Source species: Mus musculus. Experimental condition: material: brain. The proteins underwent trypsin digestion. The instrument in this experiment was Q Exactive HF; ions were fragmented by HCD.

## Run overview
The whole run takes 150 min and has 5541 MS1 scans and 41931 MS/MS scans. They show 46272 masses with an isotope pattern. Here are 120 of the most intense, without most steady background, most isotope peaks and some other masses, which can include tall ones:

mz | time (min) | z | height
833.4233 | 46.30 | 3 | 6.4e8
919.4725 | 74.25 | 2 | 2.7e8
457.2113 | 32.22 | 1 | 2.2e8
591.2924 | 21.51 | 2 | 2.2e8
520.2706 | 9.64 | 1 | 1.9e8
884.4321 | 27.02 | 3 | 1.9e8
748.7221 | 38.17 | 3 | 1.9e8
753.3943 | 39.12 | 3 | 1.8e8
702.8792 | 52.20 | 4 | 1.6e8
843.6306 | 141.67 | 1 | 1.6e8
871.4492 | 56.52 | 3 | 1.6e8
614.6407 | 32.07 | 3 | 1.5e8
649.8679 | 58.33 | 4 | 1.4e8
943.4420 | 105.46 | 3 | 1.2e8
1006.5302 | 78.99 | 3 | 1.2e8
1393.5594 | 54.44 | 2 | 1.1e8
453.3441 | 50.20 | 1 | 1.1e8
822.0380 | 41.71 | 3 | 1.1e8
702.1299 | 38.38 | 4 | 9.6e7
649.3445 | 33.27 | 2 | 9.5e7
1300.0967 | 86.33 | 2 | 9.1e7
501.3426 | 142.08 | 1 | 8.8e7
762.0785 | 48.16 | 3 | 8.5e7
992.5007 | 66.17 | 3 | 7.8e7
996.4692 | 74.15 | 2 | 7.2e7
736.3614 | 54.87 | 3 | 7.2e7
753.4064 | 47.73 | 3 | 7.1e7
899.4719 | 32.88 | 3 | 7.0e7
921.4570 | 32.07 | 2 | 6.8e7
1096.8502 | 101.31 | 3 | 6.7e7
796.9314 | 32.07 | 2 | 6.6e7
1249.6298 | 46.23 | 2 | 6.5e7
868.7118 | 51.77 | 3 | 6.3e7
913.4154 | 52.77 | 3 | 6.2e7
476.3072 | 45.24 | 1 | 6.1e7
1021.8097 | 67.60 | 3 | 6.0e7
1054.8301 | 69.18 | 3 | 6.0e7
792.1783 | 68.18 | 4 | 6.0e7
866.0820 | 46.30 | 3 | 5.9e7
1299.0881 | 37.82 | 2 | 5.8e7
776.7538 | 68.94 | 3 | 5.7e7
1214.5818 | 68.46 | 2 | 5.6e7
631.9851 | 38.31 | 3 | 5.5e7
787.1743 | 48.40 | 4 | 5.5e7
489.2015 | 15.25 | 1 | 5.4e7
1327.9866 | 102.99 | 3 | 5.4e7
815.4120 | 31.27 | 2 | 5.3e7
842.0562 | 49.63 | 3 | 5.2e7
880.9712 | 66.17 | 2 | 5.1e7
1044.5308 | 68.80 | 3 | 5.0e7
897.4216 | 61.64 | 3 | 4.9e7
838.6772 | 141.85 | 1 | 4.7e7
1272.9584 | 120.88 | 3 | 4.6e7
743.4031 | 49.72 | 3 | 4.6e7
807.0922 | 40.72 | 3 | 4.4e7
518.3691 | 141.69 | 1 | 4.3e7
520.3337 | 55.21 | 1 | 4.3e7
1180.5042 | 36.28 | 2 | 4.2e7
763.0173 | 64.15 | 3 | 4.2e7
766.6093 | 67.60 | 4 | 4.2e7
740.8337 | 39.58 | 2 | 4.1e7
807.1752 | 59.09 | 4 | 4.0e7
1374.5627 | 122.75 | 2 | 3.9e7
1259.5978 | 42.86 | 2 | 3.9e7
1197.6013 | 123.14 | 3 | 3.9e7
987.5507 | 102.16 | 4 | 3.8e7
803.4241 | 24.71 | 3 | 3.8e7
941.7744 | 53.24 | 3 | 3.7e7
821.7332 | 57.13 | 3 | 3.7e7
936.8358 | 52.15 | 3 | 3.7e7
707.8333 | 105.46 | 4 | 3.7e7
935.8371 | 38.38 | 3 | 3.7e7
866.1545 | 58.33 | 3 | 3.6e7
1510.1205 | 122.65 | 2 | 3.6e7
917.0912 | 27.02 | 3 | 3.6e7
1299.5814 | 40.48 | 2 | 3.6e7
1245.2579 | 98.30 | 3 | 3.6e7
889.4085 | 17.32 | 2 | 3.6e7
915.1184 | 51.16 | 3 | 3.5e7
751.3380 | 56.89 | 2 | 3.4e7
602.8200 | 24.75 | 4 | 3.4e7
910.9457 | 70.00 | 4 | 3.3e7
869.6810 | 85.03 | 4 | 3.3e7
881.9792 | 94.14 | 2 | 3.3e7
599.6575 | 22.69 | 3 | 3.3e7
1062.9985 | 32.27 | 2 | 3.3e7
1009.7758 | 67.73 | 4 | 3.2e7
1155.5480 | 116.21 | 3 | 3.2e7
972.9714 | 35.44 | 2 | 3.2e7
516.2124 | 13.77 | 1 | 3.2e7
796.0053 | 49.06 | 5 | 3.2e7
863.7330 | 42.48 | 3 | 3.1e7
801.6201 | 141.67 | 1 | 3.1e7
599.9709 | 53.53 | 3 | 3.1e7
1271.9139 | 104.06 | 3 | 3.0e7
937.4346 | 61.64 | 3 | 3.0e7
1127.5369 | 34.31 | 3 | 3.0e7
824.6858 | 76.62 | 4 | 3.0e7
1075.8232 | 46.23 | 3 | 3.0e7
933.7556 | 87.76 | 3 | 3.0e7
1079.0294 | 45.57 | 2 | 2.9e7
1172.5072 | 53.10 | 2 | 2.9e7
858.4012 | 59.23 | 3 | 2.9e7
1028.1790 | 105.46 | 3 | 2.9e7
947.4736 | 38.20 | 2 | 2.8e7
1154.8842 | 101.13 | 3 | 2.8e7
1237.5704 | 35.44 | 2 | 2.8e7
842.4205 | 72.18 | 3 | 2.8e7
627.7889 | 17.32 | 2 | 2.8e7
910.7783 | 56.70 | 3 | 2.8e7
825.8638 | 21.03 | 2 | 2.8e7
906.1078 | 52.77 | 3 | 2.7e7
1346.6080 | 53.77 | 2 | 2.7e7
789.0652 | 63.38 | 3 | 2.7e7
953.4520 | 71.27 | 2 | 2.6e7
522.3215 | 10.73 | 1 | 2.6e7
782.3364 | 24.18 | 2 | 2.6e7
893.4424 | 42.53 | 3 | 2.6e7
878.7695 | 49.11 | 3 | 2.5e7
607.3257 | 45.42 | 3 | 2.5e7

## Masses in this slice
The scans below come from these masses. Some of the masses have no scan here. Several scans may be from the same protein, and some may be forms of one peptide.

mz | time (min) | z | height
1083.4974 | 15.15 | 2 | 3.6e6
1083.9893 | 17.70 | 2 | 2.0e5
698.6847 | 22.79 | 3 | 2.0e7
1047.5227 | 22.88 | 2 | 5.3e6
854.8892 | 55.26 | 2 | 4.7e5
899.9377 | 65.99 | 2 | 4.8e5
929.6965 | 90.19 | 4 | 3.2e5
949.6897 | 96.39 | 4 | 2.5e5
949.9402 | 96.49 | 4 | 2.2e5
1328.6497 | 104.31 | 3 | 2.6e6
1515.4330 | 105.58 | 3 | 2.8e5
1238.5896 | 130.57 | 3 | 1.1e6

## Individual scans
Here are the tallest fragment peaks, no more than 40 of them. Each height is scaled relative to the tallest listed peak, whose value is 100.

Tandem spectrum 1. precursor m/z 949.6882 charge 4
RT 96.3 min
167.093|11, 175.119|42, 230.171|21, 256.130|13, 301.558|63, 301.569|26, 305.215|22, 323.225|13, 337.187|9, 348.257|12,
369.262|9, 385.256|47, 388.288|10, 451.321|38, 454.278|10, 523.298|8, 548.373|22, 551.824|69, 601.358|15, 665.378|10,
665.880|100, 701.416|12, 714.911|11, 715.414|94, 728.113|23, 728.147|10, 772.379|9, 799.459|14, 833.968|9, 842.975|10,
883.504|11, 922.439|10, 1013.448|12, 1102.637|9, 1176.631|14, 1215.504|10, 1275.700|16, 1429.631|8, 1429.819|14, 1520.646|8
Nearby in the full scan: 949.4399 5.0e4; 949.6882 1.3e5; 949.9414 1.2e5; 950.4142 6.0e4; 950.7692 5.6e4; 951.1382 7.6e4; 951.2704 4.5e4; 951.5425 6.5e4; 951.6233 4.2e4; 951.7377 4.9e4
Candidate peptides: {"[+304.2071]-K[+304.2071]YSDVEVPASVTGHSFAS[+79.9663]DGDSGTC[+58.0055]S[+79.9663]PLR": 0.25, "[+304.2071]-K[+304.2071]YSDVEVPASVTGHS[+79.9663]FASDGDSGTC[+58.0055]S[+79.9663]PLR": 0.20, "[+304.2071]-K[+304.2071]YSDVEVPASVTGHSFASDGDS[+79.9663]GTC[+58.0055]S[+79.9663]PLR": 0.15, "[+304.2071]-K[+304.2071]YSDVEVPAS[+79.9663]VTGHSFASDGDSGTC[+58.0055]S[+79.9663]PLR": 0.15}
The fragments leave the site open.
Labelled peaks (first sequence):
m/z 665.880: b_6^2
m/z 715.414: b_7^2
m/z 551.824: b_4^2
m/z 385.256: y_3
m/z 175.119: y_1
m/z 305.215: tag ion
m/z 601.358: b_5^2
m/z 1429.819: b_7
m/z 799.459: b_9^2
m/z 256.130: int PAS
m/z 883.504: b_11-H2O^2
m/z 842.975: b_10^2
m/z 454.278: y_4-H3PO4
m/z 833.968: b_10-H2O^2
m/z 369.262: b_1^2
m/z 1102.637: b_4

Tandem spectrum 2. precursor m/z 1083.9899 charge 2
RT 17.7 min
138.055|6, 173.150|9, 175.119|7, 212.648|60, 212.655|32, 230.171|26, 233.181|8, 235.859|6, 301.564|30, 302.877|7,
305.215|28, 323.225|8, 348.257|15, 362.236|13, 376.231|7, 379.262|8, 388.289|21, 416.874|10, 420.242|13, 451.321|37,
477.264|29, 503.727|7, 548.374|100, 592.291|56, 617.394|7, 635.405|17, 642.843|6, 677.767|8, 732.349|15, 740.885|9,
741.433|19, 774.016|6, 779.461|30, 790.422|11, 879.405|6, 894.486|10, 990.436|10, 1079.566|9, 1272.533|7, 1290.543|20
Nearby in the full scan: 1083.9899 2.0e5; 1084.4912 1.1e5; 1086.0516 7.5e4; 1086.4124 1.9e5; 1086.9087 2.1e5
Candidate peptides: {"[+304.2071]-GDDAS[+79.9663]EEGQN[+0.9840]GSSPK[+304.2071]": 0.90}
Labelled peaks:
m/z 548.374: y_2
m/z 592.291: b_3
m/z 451.321: y_1
m/z 779.461: y_5
m/z 477.264: b_2
m/z 305.215: tag ion
m/z 1290.543: b_10-H3PO4
m/z 635.405: y_3
m/z 732.349: b_5-H3PO4
m/z 362.236: b_1
m/z 894.486: y_6
m/z 990.436: b_7-H3PO4
m/z 1079.566: y_8
m/z 617.394: y_3-H2O

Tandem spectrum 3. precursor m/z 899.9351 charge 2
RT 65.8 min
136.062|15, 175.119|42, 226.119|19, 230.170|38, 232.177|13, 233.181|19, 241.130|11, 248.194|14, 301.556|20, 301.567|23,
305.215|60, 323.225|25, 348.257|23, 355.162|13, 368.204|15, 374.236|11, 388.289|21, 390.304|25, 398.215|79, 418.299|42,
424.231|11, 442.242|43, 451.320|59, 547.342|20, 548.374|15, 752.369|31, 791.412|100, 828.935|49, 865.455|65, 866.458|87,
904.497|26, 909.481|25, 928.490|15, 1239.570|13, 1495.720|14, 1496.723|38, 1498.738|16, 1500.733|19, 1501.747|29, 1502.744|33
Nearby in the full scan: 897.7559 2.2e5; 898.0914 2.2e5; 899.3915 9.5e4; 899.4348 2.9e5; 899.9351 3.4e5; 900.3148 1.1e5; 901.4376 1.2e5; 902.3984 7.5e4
Candidate peptides: {"[+304.2071]-LEEDLPQEPTS[+79.9663]R with an M+1 precursor": 0.60, "[+304.2071]-LEEDLPQEPT[+79.9663]SR with an M+1 precursor": 0.30}
The fragments leave the site open.
Labelled peaks (first sequence):
m/z 791.412: b_4
m/z 305.215: tag ion
m/z 442.242: y_4-H3PO4
m/z 175.119: y_1
m/z 418.299: b_1
m/z 904.497: b_5
m/z 909.481: y_8-H3PO4
m/z 390.304: a_1
m/z 547.342: b_2
m/z 355.162: int PQE

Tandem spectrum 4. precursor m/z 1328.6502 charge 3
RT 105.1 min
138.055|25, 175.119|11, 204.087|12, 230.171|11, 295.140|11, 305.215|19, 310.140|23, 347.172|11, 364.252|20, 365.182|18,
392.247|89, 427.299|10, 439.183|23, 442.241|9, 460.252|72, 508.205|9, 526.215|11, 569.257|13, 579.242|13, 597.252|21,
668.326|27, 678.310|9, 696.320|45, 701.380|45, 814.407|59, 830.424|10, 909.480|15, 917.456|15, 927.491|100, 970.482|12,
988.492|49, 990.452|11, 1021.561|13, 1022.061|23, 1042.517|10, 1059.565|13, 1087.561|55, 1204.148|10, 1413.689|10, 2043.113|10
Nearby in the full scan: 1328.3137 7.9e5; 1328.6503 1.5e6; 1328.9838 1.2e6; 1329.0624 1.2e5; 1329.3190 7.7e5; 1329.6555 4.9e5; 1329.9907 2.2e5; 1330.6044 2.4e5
Candidate peptides: {"[+304.2071]-SPPDQ[+0.9840]S[+79.9663]AVPNT[+79.9663]PPSTPVK[+304.2071]LEEDLPQEPTSR with an M+1 precursor": 0.85}
Labelled peaks:
m/z 927.491: y_8
m/z 392.247: b_1
m/z 460.252: y_4
m/z 814.407: y_7
m/z 701.380: b_4
m/z 439.183: int PPDQ[+0.9840]
m/z 310.140: int PPD
m/z 1022.061: y_15^2+i
m/z 364.252: a_1
m/z 305.215: tag ion
m/z 909.480: y_8-H2O
m/z 1021.561: y_15^2
m/z 970.482: b_7-H3PO4
m/z 175.119: y_1
m/z 1204.148: y_19-NH3^2
m/z 1042.517: y_9
m/z 830.424: b_5
m/z 1413.689: y_12
m/z 442.241: y_4-H2O

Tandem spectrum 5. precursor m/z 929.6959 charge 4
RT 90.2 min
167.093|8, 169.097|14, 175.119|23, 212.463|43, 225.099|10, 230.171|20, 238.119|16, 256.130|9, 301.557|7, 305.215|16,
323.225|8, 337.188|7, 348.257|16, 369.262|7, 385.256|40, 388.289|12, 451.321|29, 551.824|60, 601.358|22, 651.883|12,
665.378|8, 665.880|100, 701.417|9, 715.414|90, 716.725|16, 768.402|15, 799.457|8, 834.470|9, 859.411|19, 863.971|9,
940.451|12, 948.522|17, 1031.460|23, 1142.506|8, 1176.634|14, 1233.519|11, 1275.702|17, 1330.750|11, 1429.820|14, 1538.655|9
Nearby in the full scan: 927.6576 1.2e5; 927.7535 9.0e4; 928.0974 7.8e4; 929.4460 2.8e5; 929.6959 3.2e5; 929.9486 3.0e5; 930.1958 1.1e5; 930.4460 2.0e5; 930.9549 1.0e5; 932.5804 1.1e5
Candidate peptides: {"[+304.2071]-K[+304.2071]YSDVEVPASVTGHSFASDGDSGTC[+58.0055]S[+79.9663]PLR": 0.40, "[+304.2071]-K[+304.2071]YSDVEVPASVTGHSFASDGDS[+79.9663]GTC[+58.0055]SPLR": 0.15, "[+304.2071]-K[+304.2071]YSDVEVPASVTGHSFAS[+79.9663]DGDSGTC[+58.0055]SPLR": 0.10, "[+304.2071]-K[+304.2071]YSDVEVPASVTGHS[+79.9663]FASDGDSGTC[+58.0055]SPLR": 0.10}
The fragments leave the site open.
Labelled peaks (first sequence):
m/z 665.880: b_6^2
m/z 715.414: b_7^2
m/z 551.824: b_4^2
m/z 385.256: y_3
m/z 175.119: y_1
m/z 601.358: b_5^2
m/z 305.215: tag ion
m/z 238.119: int PAS-H2O
m/z 1429.820: b_7
m/z 169.097: int PA
m/z 1330.750: b_6
m/z 225.099: int HS
m/z 256.130: int PAS
m/z 799.457: b_9^2
m/z 369.262: b_1^2

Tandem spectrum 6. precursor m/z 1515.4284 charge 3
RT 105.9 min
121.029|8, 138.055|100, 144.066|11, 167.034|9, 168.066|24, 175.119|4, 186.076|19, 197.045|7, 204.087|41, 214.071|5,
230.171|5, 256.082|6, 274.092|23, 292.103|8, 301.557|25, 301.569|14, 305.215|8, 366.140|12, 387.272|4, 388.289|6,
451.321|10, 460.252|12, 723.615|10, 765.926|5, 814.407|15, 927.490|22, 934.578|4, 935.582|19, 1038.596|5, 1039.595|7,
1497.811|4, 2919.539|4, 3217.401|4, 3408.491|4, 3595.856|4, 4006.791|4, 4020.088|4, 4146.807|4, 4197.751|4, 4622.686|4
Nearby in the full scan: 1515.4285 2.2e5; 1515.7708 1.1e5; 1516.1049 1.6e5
Candidate peptides: {"[+304.2071]-EK[+304.2071]S[+79.9663]PPDQSAVPNT[+79.9663]PPSTPVK[+304.2071]LEEDLPQEPTSR with an M+1 precursor": 0.20, "[+304.2071]-EK[+304.2071]S[+79.9663]PPDQSAVPNTPPST[+79.9663]PVK[+304.2071]LEEDLPQEPTSR with an M+1 precursor": 0.20, "[+304.2071]-EK[+304.2071]S[+79.9663]PPDQSAVPNTPPS[+79.9663]TPVK[+304.2071]LEEDLPQEPTSR with an M+1 precursor": 0.10}
The fragments leave the site open.
Labelled peaks (first sequence):
m/z 927.490: y_8
m/z 935.582: b_3-H3PO4
m/z 814.407: y_7
m/z 460.252: y_4
m/z 305.215: tag ion
m/z 765.926: b_9-H3PO4^2
m/z 175.119: y_1

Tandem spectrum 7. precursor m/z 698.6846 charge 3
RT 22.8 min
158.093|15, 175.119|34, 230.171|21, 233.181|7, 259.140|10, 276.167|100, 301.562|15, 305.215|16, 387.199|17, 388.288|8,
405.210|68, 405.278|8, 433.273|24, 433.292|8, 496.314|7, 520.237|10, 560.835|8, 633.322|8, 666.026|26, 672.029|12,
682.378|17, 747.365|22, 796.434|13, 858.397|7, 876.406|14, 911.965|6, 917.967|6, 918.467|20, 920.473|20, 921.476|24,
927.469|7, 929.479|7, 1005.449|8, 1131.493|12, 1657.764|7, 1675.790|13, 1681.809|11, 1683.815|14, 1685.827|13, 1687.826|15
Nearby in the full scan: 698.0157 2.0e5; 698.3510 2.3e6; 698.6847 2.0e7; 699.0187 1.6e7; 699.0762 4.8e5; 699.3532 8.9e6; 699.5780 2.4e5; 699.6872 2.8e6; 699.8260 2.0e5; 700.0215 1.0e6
Candidate peptides: {"[+304.2071]-QK[+304.2071]GS[+79.9663]EENLDETR": 0.99}
Labelled peaks:
m/z 276.167: y_2
m/z 405.210: y_3
m/z 175.119: y_1
m/z 666.026: precursor-H3PO4^3
m/z 433.273: b_1
m/z 747.365: y_6
m/z 387.199: y_3-H2O
m/z 682.378: b_7-H3PO4^2
m/z 305.215: tag ion
m/z 158.093: y_1-NH3
m/z 876.406: y_7
m/z 796.434: b_9-H3PO4^2
m/z 1131.493: y_10-H3PO4
m/z 520.237: y_4
m/z 259.140: y_2-NH3
m/z 433.292: b_2^2
m/z 405.278: a_1
m/z 1005.449: y_8
m/z 560.835: b_5-H3PO4^2
m/z 633.322: y_5
m/z 496.314: b_4-H3PO4^2
m/z 858.397: y_7-H2O

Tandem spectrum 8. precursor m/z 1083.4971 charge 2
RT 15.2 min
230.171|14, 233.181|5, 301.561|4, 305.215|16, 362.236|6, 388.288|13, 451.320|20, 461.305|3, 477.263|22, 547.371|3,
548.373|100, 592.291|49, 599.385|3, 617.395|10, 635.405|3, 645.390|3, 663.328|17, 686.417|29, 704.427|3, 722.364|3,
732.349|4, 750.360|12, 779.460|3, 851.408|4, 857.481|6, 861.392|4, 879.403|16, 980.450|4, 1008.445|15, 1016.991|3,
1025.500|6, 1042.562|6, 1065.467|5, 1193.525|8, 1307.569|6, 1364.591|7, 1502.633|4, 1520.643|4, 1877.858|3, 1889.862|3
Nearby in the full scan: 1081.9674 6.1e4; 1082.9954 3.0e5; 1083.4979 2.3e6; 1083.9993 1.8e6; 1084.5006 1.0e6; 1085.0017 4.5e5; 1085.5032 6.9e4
Compared with scan 2, this peptide measures about 0.99 Da lighter. The peaks in common include that scan's b_1, b_2, b_3, y_1 and y_2.
Candidate peptides: {"[+304.2071]-GDDASEEGQNGSS[+79.9663]PK[+304.2071]": 0.60, "[+304.2071]-GDDASEEGQNGS[+79.9663]SPK[+304.2071]": 0.40}
The fragments leave the site open.
Labelled peaks (first sequence):
m/z 548.373: y_2
m/z 592.291: b_3
m/z 477.263: b_2
m/z 451.320: y_1
m/z 663.328: b_4
m/z 879.403: b_6
m/z 305.215: tag ion
m/z 1008.445: b_7
m/z 750.360: b_5
m/z 617.395: y_3-H3PO4
m/z 1193.525: b_9
m/z 1364.591: b_11
m/z 1307.569: b_10
m/z 362.236: b_1
m/z 1065.467: b_8
m/z 851.408: a_6
m/z 732.349: b_5-H2O
m/z 861.392: b_6-H2O
m/z 1520.643: b_13-H3PO4
m/z 980.450: a_7
m/z 704.427: y_4-H3PO4
m/z 722.364: a_5

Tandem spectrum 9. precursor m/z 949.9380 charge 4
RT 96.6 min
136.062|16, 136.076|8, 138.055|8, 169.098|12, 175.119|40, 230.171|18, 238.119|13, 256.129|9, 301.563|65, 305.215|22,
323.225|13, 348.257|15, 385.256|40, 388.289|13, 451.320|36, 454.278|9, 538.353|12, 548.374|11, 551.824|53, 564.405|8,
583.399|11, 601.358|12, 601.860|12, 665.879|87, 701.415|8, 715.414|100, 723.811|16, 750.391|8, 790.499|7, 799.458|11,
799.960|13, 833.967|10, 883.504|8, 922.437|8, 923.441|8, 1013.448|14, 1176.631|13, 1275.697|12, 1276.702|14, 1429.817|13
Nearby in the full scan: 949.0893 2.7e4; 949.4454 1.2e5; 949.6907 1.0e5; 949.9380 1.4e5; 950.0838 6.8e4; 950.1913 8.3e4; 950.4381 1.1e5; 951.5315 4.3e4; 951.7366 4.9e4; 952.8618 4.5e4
Candidate peptides: {"[+304.2071]-K[+304.2071]YSDVEVPAS[+79.9663]VTGHSFASDGDSGTC[+58.0055]S[+79.9663]PLR with an M+1 precursor": 0.45, "[+304.2071]-K[+304.2071]YSDVEVPASVTGHSFAS[+79.9663]DGDSGTC[+58.0055]S[+79.9663]PLR with an M+1 precursor": 0.10, "[+304.2071]-K[+304.2071]YSDVEVPASVTGHS[+79.9663]FASDGDSGTC[+58.0055]S[+79.9663]PLR with an M+1 precursor": 0.10, "[+304.2071]-K[+304.2071]YSDVEVPASVTGHSFASDGDS[+79.9663]GTC[+58.0055]S[+79.9663]PLR with an M+1 precursor": 0.10}
The fragments leave the site open.
Labelled peaks (first sequence):
m/z 715.414: b_7^2
m/z 665.879: b_6^2
m/z 551.824: b_4^2
m/z 175.119: y_1
m/z 385.256: y_3
m/z 305.215: tag ion
m/z 1429.817: b_7
m/z 799.960: b_9^2+i
m/z 601.860: b_5^2+i
m/z 169.098: int PA
m/z 601.358: b_5^2
m/z 799.458: b_9^2
m/z 833.967: b_10-H3PO4^2
m/z 454.278: y_4-H3PO4
m/z 136.076: immonium Y
m/z 883.504: b_11-H3PO4^2

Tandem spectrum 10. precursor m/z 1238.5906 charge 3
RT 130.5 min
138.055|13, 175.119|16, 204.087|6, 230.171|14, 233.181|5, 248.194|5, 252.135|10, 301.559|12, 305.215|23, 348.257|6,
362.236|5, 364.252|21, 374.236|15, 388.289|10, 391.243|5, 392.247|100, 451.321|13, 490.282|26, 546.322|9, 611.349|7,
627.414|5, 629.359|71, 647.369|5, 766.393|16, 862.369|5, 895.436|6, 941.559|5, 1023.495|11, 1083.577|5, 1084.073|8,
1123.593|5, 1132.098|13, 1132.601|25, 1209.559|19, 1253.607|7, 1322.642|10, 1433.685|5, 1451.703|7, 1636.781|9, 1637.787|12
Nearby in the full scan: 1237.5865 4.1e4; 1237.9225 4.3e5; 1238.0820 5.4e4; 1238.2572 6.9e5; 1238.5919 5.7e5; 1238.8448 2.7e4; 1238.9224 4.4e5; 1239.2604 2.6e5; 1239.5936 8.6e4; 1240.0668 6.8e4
Candidate peptides: {"[+304.2071]-SPGT[+79.9663]PAGEGSGS[+79.9663]PPK[+304.2071]WQIGEQEFEALMR with an M+2 precursor": 0.45, "[+304.2071]-SPGTPAGEGS[+79.9663]GS[+79.9663]PPK[+304.2071]WQIGEQEFEALMR with an M+2 precursor": 0.35, "[+304.2071]-SPGT[+79.9663]PAGEGS[+79.9663]GSPPK[+304.2071]WQIGEQEFEALMR with an M+2 precursor": 0.10}
The fragments leave the site open.
Labelled peaks (first sequence):
m/z 392.247: b_1
m/z 629.359: b_4-H3PO4
m/z 490.282: y_4
m/z 1132.601: y_16^2+i
m/z 305.215: tag ion
m/z 364.252: a_1
m/z 1209.559: y_10
m/z 766.393: y_6
m/z 175.119: y_1
m/z 1132.098: y_16^2
m/z 1637.787: y_13+i
m/z 1023.495: y_8
m/z 1322.642: y_11
m/z 1636.781: y_13
m/z 546.322: b_3
m/z 1084.073: y_15^2+i
m/z 941.559: int PPK[+304.2071]WQ
m/z 627.414: int PPK[+304.2071]
m/z 1433.685: y_12-NH3
m/z 1083.577: y_15^2
m/z 1123.593: y_16-NH3^2

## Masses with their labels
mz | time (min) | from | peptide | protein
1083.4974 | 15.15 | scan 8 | [+304.2071]-GDDASEEGQNGSS[+79.9663]PK[+304.2071] (site uncertain) | Add1
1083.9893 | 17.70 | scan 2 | [+304.2071]-GDDAS[+79.9663]EEGQN[+0.9840]GSSPK[+304.2071] | Add1
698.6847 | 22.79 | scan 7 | [+304.2071]-QK[+304.2071]GS[+79.9663]EENLDETR | Add1
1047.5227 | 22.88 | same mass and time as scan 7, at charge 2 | [+304.2071]-QK[+304.2071]GS[+79.9663]EENLDETR | Add1
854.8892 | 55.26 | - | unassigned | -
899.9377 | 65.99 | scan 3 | [+304.2071]-LEEDLPQEPTS[+79.9663]R with an M+1 precursor (site uncertain) | Add1
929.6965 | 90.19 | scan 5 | [+304.2071]-K[+304.2071]YSDVEVPASVTGHSFASDGDSGTC[+58.0055]S[+79.9663]PLR (only a guess) | Add1, if the peptide is right
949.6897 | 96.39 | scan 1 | [+304.2071]-K[+304.2071]YSDVEVPASVTGHSFAS[+79.9663]DGDSGTC[+58.0055]S[+79.9663]PLR (only a guess) | Add1, if the peptide is right
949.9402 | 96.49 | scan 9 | [+304.2071]-K[+304.2071]YSDVEVPAS[+79.9663]VTGHSFASDGDSGTC[+58.0055]S[+79.9663]PLR with an M+1 precursor (only a guess) | Add1, if the peptide is right
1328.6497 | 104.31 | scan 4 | [+304.2071]-SPPDQ[+0.9840]S[+79.9663]AVPNT[+79.9663]PPSTPVK[+304.2071]LEEDLPQEPTSR with an M+1 precursor | Add1
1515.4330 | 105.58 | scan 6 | [+304.2071]-EK[+304.2071]S[+79.9663]PPDQSAVPNT[+79.9663]PPSTPVK[+304.2071]LEEDLPQEPTSR with an M+1 precursor (only a guess) | Add1, if the peptide is right
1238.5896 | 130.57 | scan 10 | [+304.2071]-SPGT[+79.9663]PAGEGSGS[+79.9663]PPK[+304.2071]WQIGEQEFEALMR with an M+2 precursor (site uncertain) | Add1

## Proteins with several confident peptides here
- Scans 2, 3, 4, 7, 8 and 10: 5 peptides of Alpha-adducin (Add1, Q9QYC0). These scans cover residues 355-382, 453-467, 583-594 and 600-629 of its 735 residues. Scans 1, 5, 6 and 9 may belong here too.